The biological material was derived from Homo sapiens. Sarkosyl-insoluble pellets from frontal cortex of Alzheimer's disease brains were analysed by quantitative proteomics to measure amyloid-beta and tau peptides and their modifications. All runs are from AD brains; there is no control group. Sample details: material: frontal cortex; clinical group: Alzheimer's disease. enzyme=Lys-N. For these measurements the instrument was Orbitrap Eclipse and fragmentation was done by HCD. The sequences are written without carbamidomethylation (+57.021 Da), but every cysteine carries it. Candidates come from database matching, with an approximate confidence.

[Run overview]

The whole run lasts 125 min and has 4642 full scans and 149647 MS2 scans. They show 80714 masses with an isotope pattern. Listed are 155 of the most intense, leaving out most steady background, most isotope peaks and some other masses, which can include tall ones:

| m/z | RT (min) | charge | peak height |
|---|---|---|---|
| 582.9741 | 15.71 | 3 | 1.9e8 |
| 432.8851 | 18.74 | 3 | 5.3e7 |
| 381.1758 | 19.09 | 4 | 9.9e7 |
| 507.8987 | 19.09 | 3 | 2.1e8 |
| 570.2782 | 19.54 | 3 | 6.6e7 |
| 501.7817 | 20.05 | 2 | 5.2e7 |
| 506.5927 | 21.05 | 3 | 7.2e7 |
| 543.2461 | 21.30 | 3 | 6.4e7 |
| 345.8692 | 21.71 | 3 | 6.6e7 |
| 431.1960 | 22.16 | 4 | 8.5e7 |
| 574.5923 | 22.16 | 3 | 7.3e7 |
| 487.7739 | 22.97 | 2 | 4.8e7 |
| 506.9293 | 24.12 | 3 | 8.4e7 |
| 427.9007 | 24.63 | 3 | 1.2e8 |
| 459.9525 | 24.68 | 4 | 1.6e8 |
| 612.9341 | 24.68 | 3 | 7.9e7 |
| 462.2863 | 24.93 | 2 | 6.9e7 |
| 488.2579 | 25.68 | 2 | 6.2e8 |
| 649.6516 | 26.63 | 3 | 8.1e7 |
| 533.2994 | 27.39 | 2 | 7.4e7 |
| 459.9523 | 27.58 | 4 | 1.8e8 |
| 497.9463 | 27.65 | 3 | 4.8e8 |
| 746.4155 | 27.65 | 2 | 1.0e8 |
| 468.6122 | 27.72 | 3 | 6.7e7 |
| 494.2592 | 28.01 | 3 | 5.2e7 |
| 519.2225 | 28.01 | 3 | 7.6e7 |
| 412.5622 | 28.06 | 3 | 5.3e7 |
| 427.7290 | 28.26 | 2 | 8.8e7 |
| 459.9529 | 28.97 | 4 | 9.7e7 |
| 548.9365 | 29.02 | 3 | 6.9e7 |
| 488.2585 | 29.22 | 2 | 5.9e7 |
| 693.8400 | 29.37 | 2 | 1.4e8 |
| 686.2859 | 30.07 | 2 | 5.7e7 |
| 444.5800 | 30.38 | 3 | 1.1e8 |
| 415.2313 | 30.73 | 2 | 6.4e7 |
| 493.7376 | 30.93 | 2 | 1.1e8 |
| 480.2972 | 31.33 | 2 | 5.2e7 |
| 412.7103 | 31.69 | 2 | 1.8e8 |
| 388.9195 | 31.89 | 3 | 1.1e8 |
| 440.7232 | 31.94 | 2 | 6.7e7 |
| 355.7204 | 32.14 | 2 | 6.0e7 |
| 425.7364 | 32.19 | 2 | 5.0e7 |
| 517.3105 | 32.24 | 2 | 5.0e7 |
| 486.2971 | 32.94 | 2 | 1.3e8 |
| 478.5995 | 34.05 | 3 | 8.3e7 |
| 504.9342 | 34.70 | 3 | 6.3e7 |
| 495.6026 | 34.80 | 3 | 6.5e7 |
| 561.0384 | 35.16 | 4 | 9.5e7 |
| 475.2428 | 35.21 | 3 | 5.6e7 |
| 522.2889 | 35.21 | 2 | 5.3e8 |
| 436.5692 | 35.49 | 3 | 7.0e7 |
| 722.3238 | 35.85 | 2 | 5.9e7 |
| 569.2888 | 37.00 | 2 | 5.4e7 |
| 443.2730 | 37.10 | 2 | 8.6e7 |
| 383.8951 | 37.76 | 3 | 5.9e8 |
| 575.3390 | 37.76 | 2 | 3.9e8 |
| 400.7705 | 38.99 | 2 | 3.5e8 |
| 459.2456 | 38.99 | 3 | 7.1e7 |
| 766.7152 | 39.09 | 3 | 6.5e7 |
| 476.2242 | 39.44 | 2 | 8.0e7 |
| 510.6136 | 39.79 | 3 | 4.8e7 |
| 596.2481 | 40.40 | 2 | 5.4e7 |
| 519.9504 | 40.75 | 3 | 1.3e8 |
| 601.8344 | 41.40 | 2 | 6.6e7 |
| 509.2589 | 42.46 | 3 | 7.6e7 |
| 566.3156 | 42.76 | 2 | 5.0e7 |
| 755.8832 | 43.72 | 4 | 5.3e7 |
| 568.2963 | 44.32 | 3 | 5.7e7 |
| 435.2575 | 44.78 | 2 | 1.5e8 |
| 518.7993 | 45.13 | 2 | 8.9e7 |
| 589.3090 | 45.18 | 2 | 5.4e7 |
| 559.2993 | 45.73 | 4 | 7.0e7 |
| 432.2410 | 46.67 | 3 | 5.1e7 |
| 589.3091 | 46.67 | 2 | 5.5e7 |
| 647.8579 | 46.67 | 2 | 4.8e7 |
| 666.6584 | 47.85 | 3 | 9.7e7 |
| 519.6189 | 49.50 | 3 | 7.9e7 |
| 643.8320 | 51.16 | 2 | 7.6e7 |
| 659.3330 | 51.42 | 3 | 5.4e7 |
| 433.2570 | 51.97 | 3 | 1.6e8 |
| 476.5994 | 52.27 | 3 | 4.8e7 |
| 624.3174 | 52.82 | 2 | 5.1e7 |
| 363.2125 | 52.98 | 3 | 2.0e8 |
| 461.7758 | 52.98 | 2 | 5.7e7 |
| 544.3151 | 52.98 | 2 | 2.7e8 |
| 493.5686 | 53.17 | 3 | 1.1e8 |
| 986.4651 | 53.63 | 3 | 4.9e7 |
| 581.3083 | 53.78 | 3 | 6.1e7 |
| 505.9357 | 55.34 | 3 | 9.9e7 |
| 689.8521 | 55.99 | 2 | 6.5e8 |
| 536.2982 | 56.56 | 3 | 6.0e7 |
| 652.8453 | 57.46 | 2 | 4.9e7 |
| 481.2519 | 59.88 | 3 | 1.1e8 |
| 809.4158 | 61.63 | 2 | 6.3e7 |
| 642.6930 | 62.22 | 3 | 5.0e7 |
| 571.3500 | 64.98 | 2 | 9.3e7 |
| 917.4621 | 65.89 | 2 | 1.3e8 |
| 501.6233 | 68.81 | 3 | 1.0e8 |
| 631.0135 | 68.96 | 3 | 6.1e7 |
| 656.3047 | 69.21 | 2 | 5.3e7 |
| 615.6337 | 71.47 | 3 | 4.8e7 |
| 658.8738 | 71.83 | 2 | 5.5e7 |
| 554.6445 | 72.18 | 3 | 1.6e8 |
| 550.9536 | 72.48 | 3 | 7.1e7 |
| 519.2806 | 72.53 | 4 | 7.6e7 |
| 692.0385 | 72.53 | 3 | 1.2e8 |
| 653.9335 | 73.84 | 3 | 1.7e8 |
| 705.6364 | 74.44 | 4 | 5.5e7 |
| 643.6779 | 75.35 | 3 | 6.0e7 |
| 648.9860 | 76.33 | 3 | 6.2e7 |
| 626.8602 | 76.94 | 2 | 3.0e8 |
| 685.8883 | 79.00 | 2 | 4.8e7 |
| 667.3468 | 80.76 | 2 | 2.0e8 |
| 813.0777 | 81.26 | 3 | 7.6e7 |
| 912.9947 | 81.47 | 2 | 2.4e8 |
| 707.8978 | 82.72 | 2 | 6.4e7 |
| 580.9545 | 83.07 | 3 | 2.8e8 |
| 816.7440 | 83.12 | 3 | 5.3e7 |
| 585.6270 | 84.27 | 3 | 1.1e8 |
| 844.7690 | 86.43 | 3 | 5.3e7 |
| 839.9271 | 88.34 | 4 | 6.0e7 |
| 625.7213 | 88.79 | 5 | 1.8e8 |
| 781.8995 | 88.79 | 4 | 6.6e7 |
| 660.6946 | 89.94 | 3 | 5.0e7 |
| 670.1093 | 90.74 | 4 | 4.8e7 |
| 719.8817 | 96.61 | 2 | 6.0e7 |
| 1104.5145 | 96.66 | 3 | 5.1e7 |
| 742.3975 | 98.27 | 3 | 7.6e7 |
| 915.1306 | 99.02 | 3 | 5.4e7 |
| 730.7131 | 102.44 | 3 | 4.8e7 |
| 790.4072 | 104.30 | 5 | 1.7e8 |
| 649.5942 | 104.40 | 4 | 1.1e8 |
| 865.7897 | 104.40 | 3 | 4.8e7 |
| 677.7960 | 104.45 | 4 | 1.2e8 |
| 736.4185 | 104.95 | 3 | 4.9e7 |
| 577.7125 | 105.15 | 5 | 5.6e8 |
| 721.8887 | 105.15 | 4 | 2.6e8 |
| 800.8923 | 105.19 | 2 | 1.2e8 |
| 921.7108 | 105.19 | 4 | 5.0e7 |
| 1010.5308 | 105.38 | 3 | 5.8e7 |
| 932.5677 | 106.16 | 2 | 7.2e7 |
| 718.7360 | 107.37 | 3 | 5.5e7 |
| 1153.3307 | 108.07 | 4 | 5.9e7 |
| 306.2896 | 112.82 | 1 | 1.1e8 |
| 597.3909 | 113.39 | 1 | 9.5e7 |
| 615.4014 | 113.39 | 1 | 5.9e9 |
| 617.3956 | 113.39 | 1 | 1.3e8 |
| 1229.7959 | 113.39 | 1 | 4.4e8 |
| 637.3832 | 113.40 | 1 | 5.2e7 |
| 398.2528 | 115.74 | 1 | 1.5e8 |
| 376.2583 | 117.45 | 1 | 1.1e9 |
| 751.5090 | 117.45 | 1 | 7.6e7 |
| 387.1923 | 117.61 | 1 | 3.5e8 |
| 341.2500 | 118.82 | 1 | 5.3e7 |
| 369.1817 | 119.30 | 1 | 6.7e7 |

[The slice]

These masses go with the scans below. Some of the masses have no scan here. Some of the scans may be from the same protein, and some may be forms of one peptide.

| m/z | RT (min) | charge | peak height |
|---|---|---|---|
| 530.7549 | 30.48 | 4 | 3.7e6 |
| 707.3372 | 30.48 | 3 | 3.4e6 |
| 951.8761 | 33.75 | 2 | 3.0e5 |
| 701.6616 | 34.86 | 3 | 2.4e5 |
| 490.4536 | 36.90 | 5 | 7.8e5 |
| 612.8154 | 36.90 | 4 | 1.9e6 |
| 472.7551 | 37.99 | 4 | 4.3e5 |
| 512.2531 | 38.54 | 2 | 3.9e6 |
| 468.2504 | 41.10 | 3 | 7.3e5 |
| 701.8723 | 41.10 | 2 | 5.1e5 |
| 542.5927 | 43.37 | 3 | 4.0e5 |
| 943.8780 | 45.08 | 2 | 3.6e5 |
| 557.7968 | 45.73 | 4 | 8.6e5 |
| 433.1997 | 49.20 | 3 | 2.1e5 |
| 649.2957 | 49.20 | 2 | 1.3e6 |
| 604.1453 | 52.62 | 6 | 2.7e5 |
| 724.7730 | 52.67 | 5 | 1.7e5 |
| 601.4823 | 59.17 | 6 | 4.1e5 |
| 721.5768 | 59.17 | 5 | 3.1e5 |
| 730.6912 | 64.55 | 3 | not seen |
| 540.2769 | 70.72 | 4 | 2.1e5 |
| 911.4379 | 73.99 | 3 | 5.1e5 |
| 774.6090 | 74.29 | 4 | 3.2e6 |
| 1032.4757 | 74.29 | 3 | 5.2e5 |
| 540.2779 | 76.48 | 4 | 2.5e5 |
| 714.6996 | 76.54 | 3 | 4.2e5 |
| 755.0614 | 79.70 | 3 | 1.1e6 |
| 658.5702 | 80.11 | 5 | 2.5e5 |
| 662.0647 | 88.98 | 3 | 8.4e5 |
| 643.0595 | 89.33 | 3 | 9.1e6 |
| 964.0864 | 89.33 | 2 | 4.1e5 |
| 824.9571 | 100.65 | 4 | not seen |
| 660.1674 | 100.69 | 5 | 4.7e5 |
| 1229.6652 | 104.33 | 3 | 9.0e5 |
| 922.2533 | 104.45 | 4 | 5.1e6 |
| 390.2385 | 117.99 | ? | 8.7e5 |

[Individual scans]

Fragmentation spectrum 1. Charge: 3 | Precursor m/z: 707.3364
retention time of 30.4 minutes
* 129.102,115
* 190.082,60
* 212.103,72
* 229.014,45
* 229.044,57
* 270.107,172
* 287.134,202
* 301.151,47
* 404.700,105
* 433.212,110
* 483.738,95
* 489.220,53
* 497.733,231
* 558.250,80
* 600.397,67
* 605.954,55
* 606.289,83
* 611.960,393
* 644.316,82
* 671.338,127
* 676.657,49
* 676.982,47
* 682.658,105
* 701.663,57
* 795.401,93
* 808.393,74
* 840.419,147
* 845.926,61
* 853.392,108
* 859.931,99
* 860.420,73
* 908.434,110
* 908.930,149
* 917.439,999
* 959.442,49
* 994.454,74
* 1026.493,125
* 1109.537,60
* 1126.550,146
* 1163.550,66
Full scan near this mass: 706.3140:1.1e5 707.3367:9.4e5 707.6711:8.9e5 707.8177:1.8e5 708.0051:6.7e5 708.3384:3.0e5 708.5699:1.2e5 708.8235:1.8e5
Marked peaks:
190.082: y2 +NG
287.134: y3 +P
1126.550: y10
301.151: b3 +KGD
558.250: b5 +QE
671.338: b6 +L
808.393: b7 +H
404.700: b7(2+)
433.212: b8(2+) +G
994.454: b9 +E
497.733: b9(2+)
795.401: b14(2+)
859.931: b15(2+) +E
917.439: b16(2+) +D
270.107: y3-NH3
959.442: y17-NH3(2+)
489.220: b9-NH3(2+)
908.434: b16-H2O(2+)
908.930: b16-NH3(2+)
701.663: parent-NH3(3+)
212.103: int PN
Interpretation: KGDQELHGEPTRIQEDPNG (confidence 0.99)
Source protein: Cell adhesion molecule 3 (CADM3, Q8N126)

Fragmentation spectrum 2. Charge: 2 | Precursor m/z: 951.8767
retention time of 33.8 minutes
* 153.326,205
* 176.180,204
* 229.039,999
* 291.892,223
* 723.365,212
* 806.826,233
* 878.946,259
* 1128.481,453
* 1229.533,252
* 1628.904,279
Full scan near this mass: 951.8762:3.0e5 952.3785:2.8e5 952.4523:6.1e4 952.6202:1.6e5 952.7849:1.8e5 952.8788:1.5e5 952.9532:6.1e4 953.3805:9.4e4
Marked peaks:
1128.481: b11
1229.533: b12 +T
Interpretation: KSDSGTYGCTATSNM(ox)GSY (confidence 0.60) or another sequence or form (confidence 0.40)
Source protein: Cell adhesion molecule 3 (CADM3, Q8N126), if the peptide is right

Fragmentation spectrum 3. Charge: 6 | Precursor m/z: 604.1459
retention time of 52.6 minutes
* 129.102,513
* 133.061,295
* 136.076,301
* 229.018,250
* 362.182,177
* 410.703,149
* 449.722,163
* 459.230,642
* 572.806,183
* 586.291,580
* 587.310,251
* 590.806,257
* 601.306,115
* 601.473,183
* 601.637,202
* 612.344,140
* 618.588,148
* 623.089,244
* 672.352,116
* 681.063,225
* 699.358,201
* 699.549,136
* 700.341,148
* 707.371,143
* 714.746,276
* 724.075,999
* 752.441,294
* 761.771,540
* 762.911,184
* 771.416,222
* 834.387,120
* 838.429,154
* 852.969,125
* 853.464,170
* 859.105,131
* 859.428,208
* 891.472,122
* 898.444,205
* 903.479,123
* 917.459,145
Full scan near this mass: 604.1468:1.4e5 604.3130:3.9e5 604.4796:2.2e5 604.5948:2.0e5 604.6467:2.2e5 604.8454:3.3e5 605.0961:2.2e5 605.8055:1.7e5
Marked peaks:
586.291: y5
362.182: y6(2+) +H
410.703: y7(2+) +P
917.459: y8 +P
459.230: y8(2+)
859.428: y15(2+)
771.416: b14(2+)
852.969: b15(2+) +Y
903.479: b16(2+) +T
762.911: b14-NH3(2+)
601.306: parent-NH3(6+)
136.076: immonium Y
601.473: parent-NH3(6+) isotope
601.637: parent-NH3(6+) 2nd isotope
853.464: b15(2+) isotope
Interpretation: KGADRSTSQRIEVLYTPTAM(ox)IRPDPPHPREGQ (confidence 0.90)
Source protein: Cell adhesion molecule 3 (CADM3, Q8N126)

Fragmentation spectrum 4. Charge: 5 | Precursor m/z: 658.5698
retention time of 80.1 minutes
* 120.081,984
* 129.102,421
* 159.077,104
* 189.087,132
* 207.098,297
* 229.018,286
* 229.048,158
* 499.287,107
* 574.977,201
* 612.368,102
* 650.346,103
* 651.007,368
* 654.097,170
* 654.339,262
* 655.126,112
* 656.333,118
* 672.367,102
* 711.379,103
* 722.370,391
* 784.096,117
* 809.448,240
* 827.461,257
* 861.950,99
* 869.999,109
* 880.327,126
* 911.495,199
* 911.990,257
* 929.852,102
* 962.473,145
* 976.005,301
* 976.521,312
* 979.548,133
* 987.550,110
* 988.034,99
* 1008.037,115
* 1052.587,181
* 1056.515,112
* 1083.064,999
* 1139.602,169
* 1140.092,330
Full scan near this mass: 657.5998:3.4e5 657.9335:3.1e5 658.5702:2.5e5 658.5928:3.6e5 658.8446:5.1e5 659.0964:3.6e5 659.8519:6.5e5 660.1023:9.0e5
Marked peaks:
1052.587: y20(2+)
499.287: b4
612.368: b5 +I
827.461: b7 +NT
988.034: b19(2+)
120.081: b2-H2O(2+)
809.448: b7-H2O
Interpretation: KQIEINTISASFGGLASRTPAVHRHVLSVLS (confidence 0.60) or another sequence or form (confidence 0.40)
Source protein: Glutathione synthetase (GSS, P48637), if the peptide is right

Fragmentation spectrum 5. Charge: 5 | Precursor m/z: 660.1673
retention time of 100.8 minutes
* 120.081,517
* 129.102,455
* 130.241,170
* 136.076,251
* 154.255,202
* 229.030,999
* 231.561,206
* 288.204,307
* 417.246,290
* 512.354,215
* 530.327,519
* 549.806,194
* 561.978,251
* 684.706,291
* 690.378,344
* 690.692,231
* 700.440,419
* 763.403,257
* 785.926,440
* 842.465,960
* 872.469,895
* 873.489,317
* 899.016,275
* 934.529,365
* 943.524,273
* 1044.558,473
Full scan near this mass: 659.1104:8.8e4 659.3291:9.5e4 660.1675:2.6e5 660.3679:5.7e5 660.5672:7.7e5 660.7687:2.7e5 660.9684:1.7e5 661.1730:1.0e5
Marked peaks:
288.204: y2 +LR
417.246: y3 +E
530.327: y4 +I
700.440: y6 +GL
872.469: y8 +GD
943.524: y9 +A
1044.558: y10 +T
129.102: b2(2+) +KK
512.354: b5 +AAI
785.926: b16(2+)
842.465: b17(2+) +L
561.978: b17(3+)
899.016: b18(2+) +I
934.529: b19(2+) +A
690.378: b21(3+) +NS
Interpretation: KKAAIISAEGDSKAAELIANSLATAGDGLIELR (confidence 0.90)
Source protein: Prohibitin 1 (PHB1, P35232)

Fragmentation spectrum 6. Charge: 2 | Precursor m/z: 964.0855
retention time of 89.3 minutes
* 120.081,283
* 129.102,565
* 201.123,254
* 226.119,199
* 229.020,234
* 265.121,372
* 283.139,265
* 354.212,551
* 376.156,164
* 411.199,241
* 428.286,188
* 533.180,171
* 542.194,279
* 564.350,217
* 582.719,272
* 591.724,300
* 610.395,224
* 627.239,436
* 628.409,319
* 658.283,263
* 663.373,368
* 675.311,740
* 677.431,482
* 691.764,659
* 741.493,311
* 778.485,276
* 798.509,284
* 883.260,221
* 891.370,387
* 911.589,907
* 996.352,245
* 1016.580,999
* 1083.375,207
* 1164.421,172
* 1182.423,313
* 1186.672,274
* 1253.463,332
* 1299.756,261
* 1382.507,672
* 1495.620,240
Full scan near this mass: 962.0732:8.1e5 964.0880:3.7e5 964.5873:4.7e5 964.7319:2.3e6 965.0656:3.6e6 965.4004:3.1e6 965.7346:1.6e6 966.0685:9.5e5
Marked peaks:
663.373: y6
1016.580: y9 +PQK
1186.672: y11 +GI
1299.756: y12 +L
428.286: b4
628.409: b6 +TV
741.493: b7 +L
798.509: b8 +G
911.589: b9 +I
610.395: b6-H2O
354.212: int PQK
564.350: int PQKPI
677.431: int PQKPII
Interpretation: KSLVTVLGIPQKPIITGY (confidence 0.90)
Source protein: Cell adhesion molecule 3 (CADM3, Q8N126)

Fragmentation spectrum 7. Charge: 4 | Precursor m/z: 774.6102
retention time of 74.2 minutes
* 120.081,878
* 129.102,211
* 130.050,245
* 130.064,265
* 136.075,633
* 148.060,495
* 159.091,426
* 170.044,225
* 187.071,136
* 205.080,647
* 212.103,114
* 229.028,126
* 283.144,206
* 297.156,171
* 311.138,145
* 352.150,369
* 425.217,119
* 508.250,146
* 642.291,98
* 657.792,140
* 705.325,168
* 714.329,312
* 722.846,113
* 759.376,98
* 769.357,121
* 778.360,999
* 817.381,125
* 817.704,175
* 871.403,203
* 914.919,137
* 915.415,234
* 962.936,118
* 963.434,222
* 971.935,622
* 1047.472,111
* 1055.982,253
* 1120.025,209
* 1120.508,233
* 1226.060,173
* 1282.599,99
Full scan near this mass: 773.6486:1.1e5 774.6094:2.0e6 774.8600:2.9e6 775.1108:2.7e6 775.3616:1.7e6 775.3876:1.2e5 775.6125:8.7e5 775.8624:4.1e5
Marked peaks:
148.060: y1 +E
205.080: y2 +G
352.150: y3 +F
759.376: b6
657.792: b11(2+)
714.329: b12(2+) +L
778.360: b13(2+) +Q
871.403: b14(2+) +W
914.919: b15(2+) +S
971.935: b16(2+) +N
1055.982: b18(2+) +PA
1120.025: b19(2+) +Q
915.415: b23(3+)
130.050: y1-H2O
187.071: y2-H2O
705.325: b12-H2O(2+)
769.357: b13-H2O(2+)
962.936: b16-H2O(2+)
963.434: b16-NH3(2+)
1047.472: b18-NH3(2+)
1226.060: b21-NH3(2+)
1282.599: b22-NH3(2+)
212.103: int NP
283.144: int YF-CO
297.156: int PAQ
311.138: int YF
425.217: int PAQQ
120.081: immonium F
136.075: immonium Y
159.091: immonium W
Interpretation: KCQVKDHEDSSLQWSNPAQQTLYFGE (confidence 0.90)
Source protein: Cell adhesion molecule 3 (CADM3, Q8N126)

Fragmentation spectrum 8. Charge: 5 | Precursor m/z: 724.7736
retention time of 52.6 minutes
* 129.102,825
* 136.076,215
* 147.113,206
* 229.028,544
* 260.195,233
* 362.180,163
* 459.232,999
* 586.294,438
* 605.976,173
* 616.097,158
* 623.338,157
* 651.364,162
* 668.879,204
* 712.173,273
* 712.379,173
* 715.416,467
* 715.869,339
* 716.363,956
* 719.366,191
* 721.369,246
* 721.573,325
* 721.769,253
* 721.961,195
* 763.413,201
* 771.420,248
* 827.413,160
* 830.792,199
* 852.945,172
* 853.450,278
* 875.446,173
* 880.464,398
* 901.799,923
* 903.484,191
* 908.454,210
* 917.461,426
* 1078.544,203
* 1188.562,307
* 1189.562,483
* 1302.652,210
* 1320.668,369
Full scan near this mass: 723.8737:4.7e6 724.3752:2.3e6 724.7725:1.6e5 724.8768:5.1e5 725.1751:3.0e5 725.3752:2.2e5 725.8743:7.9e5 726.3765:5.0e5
Same neutral mass as scan 3, at another charge and at about the same time. Recurring here: that scan's b14(2+), b16(2+), y5, y6(2+), y8 and y8(2+).
Marked peaks:
586.294: y5
362.180: y6(2+) +H
917.461: y8 +PP
459.232: y8(2+)
716.363: b7
771.420: b14(2+)
852.945: b15(2+) +Y
903.484: b16(2+) +T
901.799: b24(3+)
721.369: parent-NH3(5+)
136.076: immonium Y
721.573: parent-NH3(5+) isotope
721.769: parent-NH3(5+) 2nd isotope
853.450: b15(2+) isotope
Interpretation: KGADRSTSQRIEVLYTPTAM(ox)IRPDPPHPREGQ (confidence 0.60) or another sequence or form (confidence 0.40)
Source protein: Cell adhesion molecule 3 (CADM3, Q8N126), if the peptide is right

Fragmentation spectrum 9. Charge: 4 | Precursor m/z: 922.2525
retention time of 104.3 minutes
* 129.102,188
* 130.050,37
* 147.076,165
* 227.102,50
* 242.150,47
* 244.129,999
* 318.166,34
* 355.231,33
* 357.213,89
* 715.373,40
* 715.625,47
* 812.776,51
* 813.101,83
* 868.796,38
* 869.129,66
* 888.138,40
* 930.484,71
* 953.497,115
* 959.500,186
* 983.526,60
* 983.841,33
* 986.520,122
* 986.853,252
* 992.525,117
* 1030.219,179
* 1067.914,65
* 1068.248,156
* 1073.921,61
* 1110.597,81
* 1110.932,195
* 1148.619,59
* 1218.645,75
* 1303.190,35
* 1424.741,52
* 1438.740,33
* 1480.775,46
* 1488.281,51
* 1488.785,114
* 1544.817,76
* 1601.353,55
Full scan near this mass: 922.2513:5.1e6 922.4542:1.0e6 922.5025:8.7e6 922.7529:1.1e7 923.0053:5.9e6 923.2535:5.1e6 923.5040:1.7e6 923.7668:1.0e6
Marked peaks:
147.076: y1 +Q
244.129: y2 +P
357.213: y3 +L
1218.645: b21(2+)
868.796: b23(3+) +PA
930.484: b25(3+) +GQ
1438.740: b26(2+) +S
959.500: b26(3+)
1488.281: b27(2+) +V
992.525: b27(3+)
1544.817: b28(2+) +L
1030.219: b28(3+)
1601.353: b29(2+) +L
1067.914: b29(3+)
1110.597: b30(3+) +Q
130.050: y1-NH3
227.102: y2-NH3
242.150: int QL
355.231: int LLQ
869.129: b23(3+) isotope
1068.248: b29(3+) isotope
1110.932: b30(3+) isotope
1488.785: b27(2+) isotope
Interpretation: KLEAAEDIAYQLSRSRNITYLPAGQSVLLQLPQ (confidence 0.90)
Source protein: Prohibitin 1 (PHB1, P35232)

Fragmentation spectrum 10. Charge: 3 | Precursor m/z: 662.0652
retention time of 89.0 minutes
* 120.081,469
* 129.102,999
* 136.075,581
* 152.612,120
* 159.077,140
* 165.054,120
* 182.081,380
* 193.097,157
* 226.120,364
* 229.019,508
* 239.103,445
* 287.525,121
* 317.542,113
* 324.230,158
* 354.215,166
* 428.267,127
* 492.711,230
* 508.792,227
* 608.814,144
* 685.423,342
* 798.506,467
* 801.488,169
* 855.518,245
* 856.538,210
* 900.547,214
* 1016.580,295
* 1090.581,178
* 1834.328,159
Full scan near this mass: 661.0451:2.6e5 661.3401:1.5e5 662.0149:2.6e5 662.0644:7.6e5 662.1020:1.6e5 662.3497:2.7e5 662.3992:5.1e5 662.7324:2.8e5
Marked peaks: none
Interpretation: none found

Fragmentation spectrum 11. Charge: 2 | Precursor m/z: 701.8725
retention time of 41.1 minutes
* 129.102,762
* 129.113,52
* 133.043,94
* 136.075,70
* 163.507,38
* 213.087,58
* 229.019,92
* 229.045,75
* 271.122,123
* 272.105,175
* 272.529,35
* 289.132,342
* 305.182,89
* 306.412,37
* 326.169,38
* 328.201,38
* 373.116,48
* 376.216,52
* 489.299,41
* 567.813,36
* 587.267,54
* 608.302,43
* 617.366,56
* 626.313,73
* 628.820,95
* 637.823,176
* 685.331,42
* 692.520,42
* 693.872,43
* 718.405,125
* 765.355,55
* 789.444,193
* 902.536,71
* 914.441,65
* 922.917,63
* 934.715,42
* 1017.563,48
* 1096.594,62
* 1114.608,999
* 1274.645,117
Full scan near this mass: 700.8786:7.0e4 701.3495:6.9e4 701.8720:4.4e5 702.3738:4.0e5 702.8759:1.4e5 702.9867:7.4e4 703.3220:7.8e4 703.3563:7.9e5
Marked peaks:
305.182: y3 +GTK
376.216: y4 +A
489.299: y5 +L
617.366: y6 +Q
718.405: y7 +T
789.444: y8 +A
902.536: y9 +I
1017.563: y10 +D
1114.608: y11 +P
1274.645: y12 +C
637.823: y12(2+)
289.132: b2 +KC
685.331: b6
914.441: b8 +TQ
628.820: b12(2+)
129.102: y1-H2O
1096.594: y11-H2O
271.122: b2-H2O
272.105: b2-NH3
213.087: int PD
326.169: int PDI
373.116: int CPD
626.313: int PDIATQ
133.043: immonium C(cam)
Interpretation: KCPDIATQLAGTK (confidence 0.99)
Source protein: Glutathione synthetase (GSS, P48637)

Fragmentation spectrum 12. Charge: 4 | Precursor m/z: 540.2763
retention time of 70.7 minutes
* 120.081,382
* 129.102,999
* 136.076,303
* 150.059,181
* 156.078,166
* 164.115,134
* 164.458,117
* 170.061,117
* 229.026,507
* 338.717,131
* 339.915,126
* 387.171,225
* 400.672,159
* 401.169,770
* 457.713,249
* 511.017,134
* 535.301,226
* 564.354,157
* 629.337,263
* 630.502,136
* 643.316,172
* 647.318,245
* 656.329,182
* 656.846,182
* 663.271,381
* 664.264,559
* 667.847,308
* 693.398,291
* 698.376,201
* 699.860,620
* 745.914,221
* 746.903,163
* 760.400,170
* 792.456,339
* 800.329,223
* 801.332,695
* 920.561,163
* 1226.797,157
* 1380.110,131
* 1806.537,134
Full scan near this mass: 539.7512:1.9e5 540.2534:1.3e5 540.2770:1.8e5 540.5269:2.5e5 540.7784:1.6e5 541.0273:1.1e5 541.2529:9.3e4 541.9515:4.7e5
Marked peaks:
564.354: y4
693.398: y5 +E
792.456: y6 +V
920.561: y7 +K
656.329: y10(2+) +M(ox)DE
699.860: y11(2+) +S
647.318: b6
760.400: b7 +L
136.076: immonium Y
Interpretation: KASWSSLSM(ox)DEKVELYRI (confidence 0.90)
Source protein: Cytochrome c oxidase subunit 4 isoform 1, mitochondrial (COX4I1, P13073)

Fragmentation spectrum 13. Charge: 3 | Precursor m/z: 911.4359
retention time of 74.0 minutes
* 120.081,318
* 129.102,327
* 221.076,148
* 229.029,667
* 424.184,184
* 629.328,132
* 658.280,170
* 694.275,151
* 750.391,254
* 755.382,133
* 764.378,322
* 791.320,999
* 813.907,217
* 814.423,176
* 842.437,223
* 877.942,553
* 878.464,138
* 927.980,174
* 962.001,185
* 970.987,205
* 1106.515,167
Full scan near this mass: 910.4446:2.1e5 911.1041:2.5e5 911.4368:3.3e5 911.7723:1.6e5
Marked peaks: none
Interpretation: unassigned

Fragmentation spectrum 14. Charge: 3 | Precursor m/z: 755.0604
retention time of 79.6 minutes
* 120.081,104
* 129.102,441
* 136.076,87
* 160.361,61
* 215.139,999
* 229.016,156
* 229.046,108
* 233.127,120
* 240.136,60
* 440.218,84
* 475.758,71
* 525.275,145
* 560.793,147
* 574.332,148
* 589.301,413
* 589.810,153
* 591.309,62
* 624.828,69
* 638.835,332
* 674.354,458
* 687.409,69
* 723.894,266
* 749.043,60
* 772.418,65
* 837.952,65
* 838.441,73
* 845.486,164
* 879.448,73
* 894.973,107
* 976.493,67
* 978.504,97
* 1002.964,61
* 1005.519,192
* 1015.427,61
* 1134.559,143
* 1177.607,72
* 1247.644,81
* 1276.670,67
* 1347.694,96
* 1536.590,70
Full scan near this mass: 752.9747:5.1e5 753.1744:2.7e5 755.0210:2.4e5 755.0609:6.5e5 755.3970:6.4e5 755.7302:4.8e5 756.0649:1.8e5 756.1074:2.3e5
Marked peaks:
215.139: y2 +PV
589.301: y5 +NPY
879.448: b9
440.218: b9(2+)
978.504: b10 +V
525.275: b11(2+) +A
560.793: b12(2+) +A
1177.607: b13 +G
1276.670: b14 +V
638.835: b14(2+)
1347.694: b15 +A
674.354: b15(2+)
723.894: b16(2+) +V
837.952: b18(2+) +LD
894.973: b19(2+) +N
136.076: immonium Y
Interpretation: KAIEHADGGVAAGVAVLDNPYPV (confidence 0.99)
Source protein: Glutathione synthetase (GSS, P48637)

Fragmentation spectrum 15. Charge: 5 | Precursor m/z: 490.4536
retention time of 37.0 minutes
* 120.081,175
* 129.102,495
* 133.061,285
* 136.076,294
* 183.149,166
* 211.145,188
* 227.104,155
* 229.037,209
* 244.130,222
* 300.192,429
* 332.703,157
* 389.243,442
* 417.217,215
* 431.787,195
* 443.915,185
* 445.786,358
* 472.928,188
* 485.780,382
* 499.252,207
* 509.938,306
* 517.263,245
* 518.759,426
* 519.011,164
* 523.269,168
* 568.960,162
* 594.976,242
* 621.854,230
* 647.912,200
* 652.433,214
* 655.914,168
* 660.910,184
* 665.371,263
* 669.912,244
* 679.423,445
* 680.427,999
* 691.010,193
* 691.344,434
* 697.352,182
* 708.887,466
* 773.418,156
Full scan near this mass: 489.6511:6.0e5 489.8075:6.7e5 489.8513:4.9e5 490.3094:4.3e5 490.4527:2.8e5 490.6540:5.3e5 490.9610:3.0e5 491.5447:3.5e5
Marked peaks:
485.780: y8(2+)
621.854: y11(2+) +GSK
665.371: y12(2+) +S
443.915: y12(3+)
708.887: y13(2+) +S
472.928: y13(3+)
568.960: y15(3+) +CQ
244.130: b2 +KD
517.263: b5 +TAT
227.104: b2-NH3
499.252: b5-H2O
Interpretation: KDTATLNCQSSGSKPAARLTWR (confidence 0.90)
Source protein: Cell adhesion molecule 3 (CADM3, Q8N126)

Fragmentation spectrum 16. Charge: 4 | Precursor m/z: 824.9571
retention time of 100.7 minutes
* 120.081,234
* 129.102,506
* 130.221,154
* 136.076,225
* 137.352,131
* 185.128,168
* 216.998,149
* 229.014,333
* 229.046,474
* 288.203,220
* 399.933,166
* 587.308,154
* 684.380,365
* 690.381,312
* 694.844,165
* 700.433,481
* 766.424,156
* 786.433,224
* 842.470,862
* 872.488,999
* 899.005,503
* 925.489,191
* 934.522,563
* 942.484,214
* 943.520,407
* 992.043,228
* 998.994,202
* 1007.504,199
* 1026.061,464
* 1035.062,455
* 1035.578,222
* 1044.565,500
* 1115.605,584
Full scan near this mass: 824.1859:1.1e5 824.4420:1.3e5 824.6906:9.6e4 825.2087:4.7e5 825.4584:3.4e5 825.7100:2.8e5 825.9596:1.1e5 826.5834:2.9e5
The same neutral mass as scan 5, at another charge and at about the same time. Recurring here: scan 5's b18(2+), b19(2+), b21(3+), y2, y6, y8, y9 and y10.
Marked peaks:
288.203: y2 +LR
700.433: y6
872.488: y8 +GD
943.520: y9 +A
1044.565: y10 +T
1115.605: y11 +A
129.102: b2(2+) +KK
842.470: b17(2+)
899.005: b18(2+) +I
934.522: b19(2+) +A
1035.062: b21(2+) +NS
690.381: b21(3+)
1026.061: b21-H2O(2+)
185.128: int AI
Interpretation: KKAAIISAEGDSKAAELIANSLATAGDGLIELR (confidence 0.90)
Source protein: Prohibitin 1 (PHB1, P35232)

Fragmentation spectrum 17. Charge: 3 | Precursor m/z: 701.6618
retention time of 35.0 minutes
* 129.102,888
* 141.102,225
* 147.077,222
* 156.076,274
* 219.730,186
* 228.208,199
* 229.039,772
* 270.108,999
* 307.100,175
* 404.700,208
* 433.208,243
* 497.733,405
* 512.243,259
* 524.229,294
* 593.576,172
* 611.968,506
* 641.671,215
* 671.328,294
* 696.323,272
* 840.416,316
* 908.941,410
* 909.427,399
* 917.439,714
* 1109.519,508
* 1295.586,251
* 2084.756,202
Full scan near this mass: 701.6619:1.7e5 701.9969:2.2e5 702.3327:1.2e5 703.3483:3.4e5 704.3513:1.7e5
Marked peaks:
270.108: y3 +PN(-nh3)G
1109.519: y10
1295.586: y12 +GE
671.328: b6
404.700: b7(2+) +H
433.208: b8(2+) +G
497.733: b9(2+) +E
917.439: b16(2+)
Interpretation: KGDQELHGEPTRIQEDPN(-nh3)G (confidence 0.40) or another sequence or form (confidence 0.60)
Source protein: Cell adhesion molecule 3 (CADM3, Q8N126), if the peptide is right

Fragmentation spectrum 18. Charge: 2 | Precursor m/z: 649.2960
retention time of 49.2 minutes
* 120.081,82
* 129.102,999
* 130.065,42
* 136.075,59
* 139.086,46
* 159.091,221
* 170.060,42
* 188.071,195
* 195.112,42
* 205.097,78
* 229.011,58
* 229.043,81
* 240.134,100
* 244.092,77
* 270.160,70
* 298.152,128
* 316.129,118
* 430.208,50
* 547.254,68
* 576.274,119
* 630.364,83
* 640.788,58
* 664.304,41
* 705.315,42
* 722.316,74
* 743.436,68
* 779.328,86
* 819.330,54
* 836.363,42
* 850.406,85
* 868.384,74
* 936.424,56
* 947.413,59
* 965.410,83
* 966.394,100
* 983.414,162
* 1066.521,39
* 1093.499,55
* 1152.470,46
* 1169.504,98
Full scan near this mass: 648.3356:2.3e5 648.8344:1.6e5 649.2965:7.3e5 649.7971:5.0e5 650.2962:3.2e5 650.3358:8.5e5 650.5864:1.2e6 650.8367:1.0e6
Marked peaks:
205.097: y1 +W
576.274: y4 +KNE
705.315: y5 +E
868.384: y6 +Y
983.414: y7 +D
1169.504: y8 +W
430.208: b3 +KWD
722.316: b5 +YE
850.406: b6 +K
1093.499: b8 +NE
547.254: b8(2+)
316.129: y2-H2O
965.410: y7-H2O
966.394: y7-NH3
1152.470: y8-NH3
298.152: b2-NH3
947.413: b7-NH3
640.788: parent-NH3(2+)
244.092: int NE
136.075: immonium Y
159.091: immonium W
Interpretation: KWDYEKNEW (confidence 0.99)
Source protein: Cytochrome c oxidase subunit 4 isoform 1, mitochondrial (COX4I1, P13073)

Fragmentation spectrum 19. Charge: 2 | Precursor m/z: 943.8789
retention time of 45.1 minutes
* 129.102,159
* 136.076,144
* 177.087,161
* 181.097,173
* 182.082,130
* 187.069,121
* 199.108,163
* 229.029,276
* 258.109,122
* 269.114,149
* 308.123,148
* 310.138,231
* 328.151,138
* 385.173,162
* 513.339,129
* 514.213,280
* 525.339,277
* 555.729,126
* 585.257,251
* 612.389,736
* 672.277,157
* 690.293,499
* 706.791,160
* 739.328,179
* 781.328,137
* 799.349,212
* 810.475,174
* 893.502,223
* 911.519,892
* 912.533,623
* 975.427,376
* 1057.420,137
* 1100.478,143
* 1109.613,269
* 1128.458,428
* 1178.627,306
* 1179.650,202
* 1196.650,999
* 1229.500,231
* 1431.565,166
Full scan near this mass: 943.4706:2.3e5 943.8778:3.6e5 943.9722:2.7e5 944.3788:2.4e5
Marked peaks:
182.082: y1 +Y
269.114: y2 +S
739.328: b7
1057.420: b10 +GCT
1128.458: b11 +A
1229.500: b12 +T
781.328: b15(2+) +SNM
308.123: y3-H2O
199.108: b2-NH3
555.729: b11-H2O(2+)
706.791: b14-H2O(2+)
136.076: immonium Y
Interpretation: KSDSGTYGCTATSNMGSY (confidence 0.90)
Source protein: Cell adhesion molecule 3 (CADM3, Q8N126)
Another precursor seems to contribute: KPVTVSPTTPTSPTEGEAS, charge 2, m/z 943.47; its peaks: y2 177.087, b5 525.339, y7 690.293, b8 810.475, b9 911.519, y10 975.427, b12 1196.650

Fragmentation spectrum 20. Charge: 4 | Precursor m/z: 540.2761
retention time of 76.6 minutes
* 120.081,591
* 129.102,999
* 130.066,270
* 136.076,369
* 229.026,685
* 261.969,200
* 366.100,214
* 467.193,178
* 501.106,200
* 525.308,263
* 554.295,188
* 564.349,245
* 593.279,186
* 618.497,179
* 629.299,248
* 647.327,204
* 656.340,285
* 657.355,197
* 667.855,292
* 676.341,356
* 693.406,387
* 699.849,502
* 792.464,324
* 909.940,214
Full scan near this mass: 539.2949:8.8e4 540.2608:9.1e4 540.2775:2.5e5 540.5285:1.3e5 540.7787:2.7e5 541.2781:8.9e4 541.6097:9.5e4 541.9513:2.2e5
Same precursor as scan 12, but 6 min later. The peaks in common include scan 12's b6, y4, y5, y6, y10(2+) and y11(2+).
Marked peaks:
564.349: y4
693.406: y5 +E
792.464: y6 +V
525.308: y8(2+) +EK
656.340: y10(2+) +M(ox)D
699.849: y11(2+) +S
647.327: b6
676.341: b17(3+)
667.855: y11-CH4SO(2+)
629.299: b6-H2O
136.076: immonium Y
Interpretation: KASWSSLSM(ox)DEKVELYRI (confidence 0.90)
Source protein: Cytochrome c oxidase subunit 4 isoform 1, mitochondrial (COX4I1, P13073)

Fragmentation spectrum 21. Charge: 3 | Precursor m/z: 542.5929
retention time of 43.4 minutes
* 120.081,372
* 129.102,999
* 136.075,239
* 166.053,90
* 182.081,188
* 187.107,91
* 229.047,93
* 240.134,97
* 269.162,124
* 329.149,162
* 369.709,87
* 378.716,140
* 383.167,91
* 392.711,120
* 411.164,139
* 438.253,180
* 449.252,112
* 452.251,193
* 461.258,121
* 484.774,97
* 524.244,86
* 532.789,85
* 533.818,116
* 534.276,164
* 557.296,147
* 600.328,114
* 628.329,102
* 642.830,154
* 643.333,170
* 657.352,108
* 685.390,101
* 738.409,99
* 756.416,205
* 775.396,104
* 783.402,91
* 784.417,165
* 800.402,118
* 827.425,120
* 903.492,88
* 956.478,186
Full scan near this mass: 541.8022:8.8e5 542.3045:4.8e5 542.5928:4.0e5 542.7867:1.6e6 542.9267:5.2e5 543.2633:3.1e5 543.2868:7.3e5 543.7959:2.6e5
Marked peaks: none
Interpretation: not identified
Part of the spectrum fits: KEEGLKAFY, charge 2, m/z 542.79; its peaks: y1 182.081, y2 329.149, b5 557.296, b6 685.390, y7 827.425, b8 903.492, y8 956.478

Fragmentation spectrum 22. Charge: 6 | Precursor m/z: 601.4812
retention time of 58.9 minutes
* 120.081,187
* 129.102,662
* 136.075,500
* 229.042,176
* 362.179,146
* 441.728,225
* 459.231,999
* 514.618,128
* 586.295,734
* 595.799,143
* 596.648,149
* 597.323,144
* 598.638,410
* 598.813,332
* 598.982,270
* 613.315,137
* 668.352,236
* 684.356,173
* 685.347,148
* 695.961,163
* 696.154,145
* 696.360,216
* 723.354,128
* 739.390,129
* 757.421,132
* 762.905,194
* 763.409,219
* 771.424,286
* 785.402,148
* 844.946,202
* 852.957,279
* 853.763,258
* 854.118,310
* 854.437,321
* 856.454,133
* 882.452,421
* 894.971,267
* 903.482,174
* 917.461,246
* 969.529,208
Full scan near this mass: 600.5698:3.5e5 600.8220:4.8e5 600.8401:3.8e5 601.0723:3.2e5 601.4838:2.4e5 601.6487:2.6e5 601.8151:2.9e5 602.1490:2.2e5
Compared with scan 3, this peptide measures about 15.99 Da lighter. The peaks in common include that scan's b14(2+), b15(2+), b16(2+), y5, y6(2+), y8 and y8(2+).
Marked peaks:
586.295: y5
723.354: y6 +H
362.179: y6(2+)
917.461: y8 +PP
459.231: y8(2+)
771.424: b14(2+)
514.618: b14(3+)
852.957: b15(2+) +Y
903.482: b16(2+) +T
120.081: b3-H2O(2+)
762.905: b14-NH3(2+)
894.971: b16-NH3(2+)
598.638: parent-NH3(6+)
136.075: immonium Y
763.409: b14-NH3(2+) isotope
Interpretation: KGADRSTSQRIEVLYTPTAMIRPDPPHPREGQ (confidence 0.60) or another sequence or form (confidence 0.40)
Source protein: Cell adhesion molecule 3 (CADM3, Q8N126), if the peptide is right

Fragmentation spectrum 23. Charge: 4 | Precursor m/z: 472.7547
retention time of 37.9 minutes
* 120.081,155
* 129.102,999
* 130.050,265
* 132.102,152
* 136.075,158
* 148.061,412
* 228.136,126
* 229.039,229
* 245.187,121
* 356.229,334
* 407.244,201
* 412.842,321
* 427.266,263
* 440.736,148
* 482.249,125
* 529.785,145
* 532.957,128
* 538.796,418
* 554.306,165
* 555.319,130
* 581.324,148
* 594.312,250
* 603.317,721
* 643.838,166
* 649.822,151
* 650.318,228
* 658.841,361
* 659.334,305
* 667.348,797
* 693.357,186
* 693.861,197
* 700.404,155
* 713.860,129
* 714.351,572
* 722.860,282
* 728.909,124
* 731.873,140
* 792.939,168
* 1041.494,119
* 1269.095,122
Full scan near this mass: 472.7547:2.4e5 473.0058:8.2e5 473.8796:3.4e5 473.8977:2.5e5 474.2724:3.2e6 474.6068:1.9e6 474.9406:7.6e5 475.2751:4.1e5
Marked peaks:
148.061: y1 +E
538.796: y9(2+)
603.317: y10(2+) +E
667.348: y11(2+) +Q
440.736: y15(4+)
356.229: b3 +KQV
427.266: b4 +A
130.050: y1-H2O
529.785: y9-H2O(2+)
594.312: y10-H2O(2+)
722.860: y12-NH3(2+)
120.081: b2-H2O(2+)
228.136: int QV
Interpretation: KQVAQQEAERARFVVE (confidence 0.90)
Source protein: Prohibitin 1 (PHB1, P35232)

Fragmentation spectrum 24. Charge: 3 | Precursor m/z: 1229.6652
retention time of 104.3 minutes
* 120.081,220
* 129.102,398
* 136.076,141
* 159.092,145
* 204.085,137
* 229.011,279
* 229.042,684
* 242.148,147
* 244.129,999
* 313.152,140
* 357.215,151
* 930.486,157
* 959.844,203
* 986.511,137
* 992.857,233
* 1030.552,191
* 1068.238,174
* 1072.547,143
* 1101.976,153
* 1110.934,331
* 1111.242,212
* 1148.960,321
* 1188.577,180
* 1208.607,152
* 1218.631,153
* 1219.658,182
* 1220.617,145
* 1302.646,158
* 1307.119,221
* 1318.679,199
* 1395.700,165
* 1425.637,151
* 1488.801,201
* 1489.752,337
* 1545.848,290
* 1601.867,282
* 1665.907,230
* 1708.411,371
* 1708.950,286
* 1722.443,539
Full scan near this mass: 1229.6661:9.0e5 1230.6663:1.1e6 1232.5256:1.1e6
Marked peaks:
244.129: y2 +PQ
357.215: y3 +L
1030.552: b18(2+)
1395.700: b25(2+)
1488.801: b27(2+) +SV
1601.867: b29(2+) +LL
1665.907: b30(2+) +Q
1722.443: b31(2+) +L
1219.658: y22-NH3(2+)
1072.547: b19-NH3(2+)
136.076: immonium Y
Interpretation: KLEAAEDIAYQLSRSRN(deam)ITYLPAGQSVLLQLPQ (confidence 0.40) or KLEAAEDIAYQ(deam)LSRSRNITYLPAGQSVLLQLPQ (confidence 0.10) or another sequence or form (confidence 0.50)
Positional isomers that this scan does not fully resolve.
Source protein: Prohibitin 1 (PHB1, P35232), if the peptide is right

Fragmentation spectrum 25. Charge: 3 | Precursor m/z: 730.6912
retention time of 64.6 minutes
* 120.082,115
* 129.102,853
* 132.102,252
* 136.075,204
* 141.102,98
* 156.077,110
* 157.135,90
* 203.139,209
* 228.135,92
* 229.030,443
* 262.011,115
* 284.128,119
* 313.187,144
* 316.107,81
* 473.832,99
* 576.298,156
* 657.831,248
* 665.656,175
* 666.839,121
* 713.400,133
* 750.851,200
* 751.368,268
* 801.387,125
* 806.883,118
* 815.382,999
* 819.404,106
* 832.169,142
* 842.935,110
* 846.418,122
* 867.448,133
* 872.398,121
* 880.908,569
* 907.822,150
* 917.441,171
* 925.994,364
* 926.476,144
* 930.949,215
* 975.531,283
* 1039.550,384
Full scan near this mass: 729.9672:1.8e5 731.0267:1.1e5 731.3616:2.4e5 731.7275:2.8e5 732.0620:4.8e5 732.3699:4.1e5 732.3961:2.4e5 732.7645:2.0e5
Marked peaks:
132.102: y1 +L
203.139: y2 +A
576.298: b11(2+)
657.831: b12(2+) +Y
815.382: b15(2+) +GEE
880.908: b16(2+) +M
313.187: y3-H2O
801.387: y7-H2O
872.398: b16-NH3(2+)
136.075: immonium Y
Interpretation: KPQREGGGNNLYGEEMVQAL (confidence 0.90)
Source protein: Glutathione synthetase (GSS, P48637)

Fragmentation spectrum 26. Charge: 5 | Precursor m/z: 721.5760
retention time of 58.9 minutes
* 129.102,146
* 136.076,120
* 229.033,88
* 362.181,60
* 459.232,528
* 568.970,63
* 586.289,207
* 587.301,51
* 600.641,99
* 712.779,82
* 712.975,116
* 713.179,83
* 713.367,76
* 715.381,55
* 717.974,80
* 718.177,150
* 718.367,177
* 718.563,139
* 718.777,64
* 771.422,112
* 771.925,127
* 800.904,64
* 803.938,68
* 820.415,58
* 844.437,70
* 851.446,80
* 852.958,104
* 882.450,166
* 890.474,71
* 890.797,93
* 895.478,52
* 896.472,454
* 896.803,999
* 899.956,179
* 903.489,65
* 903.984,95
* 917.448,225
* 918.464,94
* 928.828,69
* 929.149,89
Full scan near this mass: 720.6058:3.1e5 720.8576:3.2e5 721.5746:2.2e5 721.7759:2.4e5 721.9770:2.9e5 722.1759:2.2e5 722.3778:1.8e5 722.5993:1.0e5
Compared with scan 3, the neutral mass is about 15.99 Da lighter. The peaks in common include that scan's b14(2+), b15(2+), b16(2+), y5, y6(2+), y8 and y8(2+).
Marked peaks:
586.289: y5
362.181: y6(2+) +H
820.415: y7 +P
917.448: y8 +P
459.232: y8(2+)
800.904: y14(2+)
899.956: y16(2+) +PT
771.422: b14(2+)
852.958: b15(2+) +Y
568.970: b15(3+)
903.489: b16(2+) +T
896.472: b24(3+)
928.828: b25(3+) +P
844.437: b15-NH3(2+)
717.974: parent-H2O(5+)
718.177: parent-NH3(5+)
136.076: immonium Y
771.925: b14(2+) isotope
896.803: b24(3+) isotope
903.984: b16(2+) isotope
Interpretation: KGADRSTSQRIEVLYTPTAMIRPDPPHPREGQ (confidence 0.90)
Source protein: Cell adhesion molecule 3 (CADM3, Q8N126)

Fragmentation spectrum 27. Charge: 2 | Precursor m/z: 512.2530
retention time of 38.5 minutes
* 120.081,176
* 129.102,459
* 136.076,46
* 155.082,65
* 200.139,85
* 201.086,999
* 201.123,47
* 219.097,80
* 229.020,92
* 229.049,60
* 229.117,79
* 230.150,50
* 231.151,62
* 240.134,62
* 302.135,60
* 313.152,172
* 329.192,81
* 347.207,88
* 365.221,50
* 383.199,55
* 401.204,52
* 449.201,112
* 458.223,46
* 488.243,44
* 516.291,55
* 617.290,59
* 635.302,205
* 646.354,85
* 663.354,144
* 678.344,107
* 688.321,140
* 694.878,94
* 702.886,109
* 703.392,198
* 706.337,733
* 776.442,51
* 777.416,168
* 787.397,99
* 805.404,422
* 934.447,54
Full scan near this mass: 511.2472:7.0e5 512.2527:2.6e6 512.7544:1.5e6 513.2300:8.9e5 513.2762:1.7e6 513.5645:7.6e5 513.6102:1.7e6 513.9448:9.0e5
Marked peaks:
219.097: y2 +EA
635.302: b5
706.337: b6 +A
805.404: b7 +V
934.447: b8 +E
201.086: y2-H2O
240.134: b2-H2O
488.243: b4-H2O
617.290: b5-H2O
688.321: b6-H2O
787.397: b7-H2O
230.150: a2
678.344: a6
777.416: a7
201.123: int VE-CO
229.117: int VE
302.135: int TEA
401.204: int TEAV
449.201: int FTEA
120.081: immonium F
Interpretation: KEFTEAVEA (confidence 0.99)
Source protein: Prohibitin 1 (PHB1, P35232)

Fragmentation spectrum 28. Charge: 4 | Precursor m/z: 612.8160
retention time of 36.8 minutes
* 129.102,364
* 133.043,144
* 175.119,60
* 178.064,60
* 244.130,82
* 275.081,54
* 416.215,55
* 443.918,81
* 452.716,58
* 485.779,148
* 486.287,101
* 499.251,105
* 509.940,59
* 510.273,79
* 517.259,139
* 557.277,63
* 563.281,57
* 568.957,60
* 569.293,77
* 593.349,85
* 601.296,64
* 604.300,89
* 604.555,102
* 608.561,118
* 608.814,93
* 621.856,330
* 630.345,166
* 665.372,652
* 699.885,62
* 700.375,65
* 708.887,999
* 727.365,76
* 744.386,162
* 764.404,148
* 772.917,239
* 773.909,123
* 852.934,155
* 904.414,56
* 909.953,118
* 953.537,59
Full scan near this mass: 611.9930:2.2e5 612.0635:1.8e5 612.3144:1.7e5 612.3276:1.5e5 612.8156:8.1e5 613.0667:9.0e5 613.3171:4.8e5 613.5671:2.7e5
Same neutral mass as scan 15, at another charge and at about the same time. The peaks in common include that scan's b2, b5, y8(2+), y11(2+), y12(2+), y12(3+), y13(2+) and y15(3+).
Marked peaks:
175.119: y1 +R
485.779: y8(2+)
593.349: y10(2+) +SK
621.856: y11(2+) +G
665.372: y12(2+) +S
443.918: y12(3+)
708.887: y13(2+) +S
772.917: y14(2+) +Q
852.934: y15(2+) +C
568.957: y15(3+)
909.953: y16(2+) +N
244.130: b2 +KD
416.215: b4 +TA
517.259: b5 +T
630.345: b6 +L
744.386: b7 +N
904.414: b8 +C
452.716: b8(2+)
953.537: y8-NH3
699.885: y13-H2O(2+)
700.375: y13-NH3(2+)
764.404: y14-NH3(2+)
499.251: b5-H2O
727.365: b7-NH3
608.561: parent-NH3(4+)
275.081: int NC
133.043: immonium C(cam)
569.293: y15(3+) isotope
608.814: parent-NH3(4+) isotope
Interpretation: KDTATLNCQSSGSKPAARLTWR (confidence 0.99)
Source protein: Cell adhesion molecule 3 (CADM3, Q8N126)

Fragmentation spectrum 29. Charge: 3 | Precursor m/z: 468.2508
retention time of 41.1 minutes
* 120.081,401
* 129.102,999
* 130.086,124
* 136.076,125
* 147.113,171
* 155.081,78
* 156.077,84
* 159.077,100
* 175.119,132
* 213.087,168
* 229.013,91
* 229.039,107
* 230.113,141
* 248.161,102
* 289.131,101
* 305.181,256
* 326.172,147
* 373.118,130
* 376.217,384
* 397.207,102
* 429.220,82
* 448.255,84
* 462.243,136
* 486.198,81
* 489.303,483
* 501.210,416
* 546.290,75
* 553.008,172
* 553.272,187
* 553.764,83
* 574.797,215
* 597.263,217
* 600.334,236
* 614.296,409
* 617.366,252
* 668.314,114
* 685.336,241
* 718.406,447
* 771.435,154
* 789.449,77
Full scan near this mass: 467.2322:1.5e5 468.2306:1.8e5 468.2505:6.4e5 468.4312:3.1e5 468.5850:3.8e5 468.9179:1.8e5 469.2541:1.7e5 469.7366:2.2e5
The same neutral mass as scan 11, at another charge and at about the same time. The peaks in common include scan 11's b2, b6, y3, y4, y5, y6, y7 and y8.
Marked peaks:
147.113: y1 +K
248.161: y2 +T
305.181: y3 +G
376.217: y4 +A
489.303: y5 +L
617.366: y6 +Q
718.406: y7 +T
789.449: y8 +A
289.131: b2 +KC
501.210: b4 +PD
614.296: b5 +I
685.336: b6 +A
129.102: y1-H2O
130.086: y1-NH3
600.334: y6-NH3
771.435: y8-H2O
597.263: b5-NH3
668.314: b6-NH3
462.243: parent-H2O(3+)
159.077: int GT
213.087: int PD
230.113: int TQ
326.172: int PDI
373.118: int CPD
397.207: int PDIA
486.198: int CPDI
Interpretation: KCPDIATQLAGTK (confidence 0.99)
Source protein: Glutathione synthetase (GSS, P48637)

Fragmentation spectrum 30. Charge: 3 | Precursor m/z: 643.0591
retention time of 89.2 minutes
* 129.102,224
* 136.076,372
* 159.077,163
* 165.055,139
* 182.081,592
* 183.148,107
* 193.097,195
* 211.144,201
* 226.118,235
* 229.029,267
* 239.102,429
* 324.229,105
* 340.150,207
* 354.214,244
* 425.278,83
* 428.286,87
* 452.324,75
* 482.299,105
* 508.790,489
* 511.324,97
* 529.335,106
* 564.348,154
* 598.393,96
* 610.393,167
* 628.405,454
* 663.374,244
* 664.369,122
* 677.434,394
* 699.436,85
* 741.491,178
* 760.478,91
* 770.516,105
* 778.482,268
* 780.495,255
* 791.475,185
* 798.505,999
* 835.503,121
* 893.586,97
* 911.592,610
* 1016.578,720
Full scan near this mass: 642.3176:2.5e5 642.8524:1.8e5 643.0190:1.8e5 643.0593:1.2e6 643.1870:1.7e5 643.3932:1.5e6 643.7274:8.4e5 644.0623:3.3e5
Same neutral mass as scan 6, at another charge and at about the same time. The peaks in common include scan 6's b4, b6, b7, b8, b9, y6 and y9.
Marked peaks:
182.081: y1 +Y
239.102: y2 +G
340.150: y3 +T
663.374: y6 +PII
791.475: y7 +K
1016.578: y9 +PQ
508.790: y9(2+)
428.286: b4
529.335: b5 +T
628.405: b6 +V
741.491: b7 +L
798.505: b8 +G
911.592: b9 +I
511.324: b5-H2O
610.393: b6-H2O
780.495: b8-H2O
893.586: b9-H2O
770.516: a8
159.077: int TG
183.148: int IP-CO
211.144: int IP
226.118: int PQ
324.229: int PII
354.214: int PQK
425.278: int PIIT
452.324: int KPII
482.299: int PIITG
564.348: int PQKPI
677.434: int PQKPII
136.076: immonium Y
Interpretation: KSLVTVLGIPQKPIITGY (confidence 0.99)
Source protein: Cell adhesion molecule 3 (CADM3, Q8N126)

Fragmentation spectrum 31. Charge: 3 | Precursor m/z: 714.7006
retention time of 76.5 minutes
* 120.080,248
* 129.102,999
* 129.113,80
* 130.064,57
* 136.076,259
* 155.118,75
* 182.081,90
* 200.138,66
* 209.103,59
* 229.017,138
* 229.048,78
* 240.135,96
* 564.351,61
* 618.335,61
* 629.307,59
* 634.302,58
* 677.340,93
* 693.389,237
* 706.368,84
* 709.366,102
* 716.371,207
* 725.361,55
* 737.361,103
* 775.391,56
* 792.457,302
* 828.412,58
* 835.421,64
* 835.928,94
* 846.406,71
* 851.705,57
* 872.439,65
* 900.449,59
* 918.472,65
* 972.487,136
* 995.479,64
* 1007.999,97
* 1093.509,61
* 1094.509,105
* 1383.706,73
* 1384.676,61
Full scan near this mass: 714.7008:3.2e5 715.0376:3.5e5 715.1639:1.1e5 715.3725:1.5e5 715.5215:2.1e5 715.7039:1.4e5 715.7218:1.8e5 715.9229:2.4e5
Against scan 12, this peptide measures about 16.00 Da lighter. Recurring here: that scan's y4, y5 and y6.
Marked peaks:
564.351: y4
693.389: y5 +E
792.457: y6 +V
835.421: y14(2+)
200.138: b2 +KA
1093.509: b10
725.361: b13(2+) +EKV
846.406: b15(2+) +EL
629.307: b6-H2O
129.113: immonium R
136.076: immonium Y
835.928: y14(2+) isotope
Interpretation: KASWSSLSMDEKVELYRI (confidence 0.90)
Source protein: Cytochrome c oxidase subunit 4 isoform 1, mitochondrial (COX4I1, P13073)

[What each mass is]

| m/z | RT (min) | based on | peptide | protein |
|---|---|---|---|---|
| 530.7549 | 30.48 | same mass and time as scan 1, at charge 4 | KGDQELHGEPTRIQEDPNG | CADM3 |
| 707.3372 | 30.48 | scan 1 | KGDQELHGEPTRIQEDPNG | CADM3 |
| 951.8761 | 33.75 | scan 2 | KSDSGTYGCTATSNM(ox)GSY (uncertain) | CADM3, if the peptide is right |
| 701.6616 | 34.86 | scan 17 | KGDQELHGEPTRIQEDPN(-nh3)G (only a guess) | CADM3, if the peptide is right |
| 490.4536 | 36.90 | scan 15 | KDTATLNCQSSGSKPAARLTWR | CADM3 |
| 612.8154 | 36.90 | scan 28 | KDTATLNCQSSGSKPAARLTWR | CADM3 |
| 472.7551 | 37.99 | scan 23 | KQVAQQEAERARFVVE | PHB1 |
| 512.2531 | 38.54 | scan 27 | KEFTEAVEA | PHB1 |
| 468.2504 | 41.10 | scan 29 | KCPDIATQLAGTK | GSS |
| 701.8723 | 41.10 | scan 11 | KCPDIATQLAGTK | GSS |
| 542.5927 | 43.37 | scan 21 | unknown | - |
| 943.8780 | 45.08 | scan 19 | KSDSGTYGCTATSNMGSY | CADM3 |
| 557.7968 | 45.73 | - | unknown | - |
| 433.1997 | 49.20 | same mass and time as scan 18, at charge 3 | KWDYEKNEW | COX4I1 |
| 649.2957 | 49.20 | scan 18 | KWDYEKNEW | COX4I1 |
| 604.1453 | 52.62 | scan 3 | KGADRSTSQRIEVLYTPTAM(ox)IRPDPPHPREGQ | CADM3 |
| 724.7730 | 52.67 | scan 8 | KGADRSTSQRIEVLYTPTAM(ox)IRPDPPHPREGQ (uncertain) | CADM3, if the peptide is right |
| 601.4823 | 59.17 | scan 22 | KGADRSTSQRIEVLYTPTAMIRPDPPHPREGQ (uncertain) | CADM3, if the peptide is right |
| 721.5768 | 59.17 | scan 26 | KGADRSTSQRIEVLYTPTAMIRPDPPHPREGQ | CADM3 |
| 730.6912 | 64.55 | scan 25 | KPQREGGGNNLYGEEMVQAL | GSS |
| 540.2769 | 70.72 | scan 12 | KASWSSLSM(ox)DEKVELYRI | COX4I1 |
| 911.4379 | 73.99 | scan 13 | unknown | - |
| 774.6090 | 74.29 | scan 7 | KCQVKDHEDSSLQWSNPAQQTLYFGE | CADM3 |
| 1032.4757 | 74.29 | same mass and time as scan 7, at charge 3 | KCQVKDHEDSSLQWSNPAQQTLYFGE | CADM3 |
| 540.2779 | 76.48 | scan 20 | KASWSSLSM(ox)DEKVELYRI | COX4I1 |
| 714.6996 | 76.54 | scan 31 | KASWSSLSMDEKVELYRI | COX4I1 |
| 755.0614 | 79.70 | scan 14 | KAIEHADGGVAAGVAVLDNPYPV | GSS |
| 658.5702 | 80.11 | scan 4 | KQIEINTISASFGGLASRTPAVHRHVLSVLS (uncertain) | GSS, if the peptide is right |
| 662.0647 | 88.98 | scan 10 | unknown | - |
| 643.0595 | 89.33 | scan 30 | KSLVTVLGIPQKPIITGY | CADM3 |
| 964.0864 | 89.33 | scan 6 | KSLVTVLGIPQKPIITGY | CADM3 |
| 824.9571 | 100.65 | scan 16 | KKAAIISAEGDSKAAELIANSLATAGDGLIELR | PHB1 |
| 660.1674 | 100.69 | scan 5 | KKAAIISAEGDSKAAELIANSLATAGDGLIELR | PHB1 |
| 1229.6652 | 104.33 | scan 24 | KLEAAEDIAYQLSRSRN(deam)ITYLPAGQSVLLQLPQ (only a guess) | PHB1, if the peptide is right |
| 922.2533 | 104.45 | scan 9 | KLEAAEDIAYQLSRSRNITYLPAGQSVLLQLPQ | PHB1 |
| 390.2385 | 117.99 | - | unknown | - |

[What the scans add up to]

- Scans 1, 3, 6, 7, 15, 19, 26, 28 and 30: 6 peptides of Cell adhesion molecule 3 (CADM3, Q8N126). These scans cover residues 49-74, 121-138, 145-185, 217-248 and 291-308 of its 398 residues. Scans 2, 8, 17 and 22 may belong here too.
- Scans 5, 9, 16, 23 and 27: 4 peptides of Prohibitin 1 (PHB1, P35232). These scans cover residues 177-201 and 207-272 of its 272 residues. Scan 24 may belong here too.
- Scans 11, 14, 25 and 29: 3 peptides of Glutathione synthetase (GSS, P48637). These scans cover residues 293-305, 364-383 and 452-474 of its 474 residues. Scan 4 may belong here too.
- Scans 12, 18, 20 and 31: 2 peptides of Cytochrome c oxidase subunit 4 isoform 1, mitochondrial (COX4I1, P13073). These scans cover residues 67-84 and 159-167 of its 169 residues.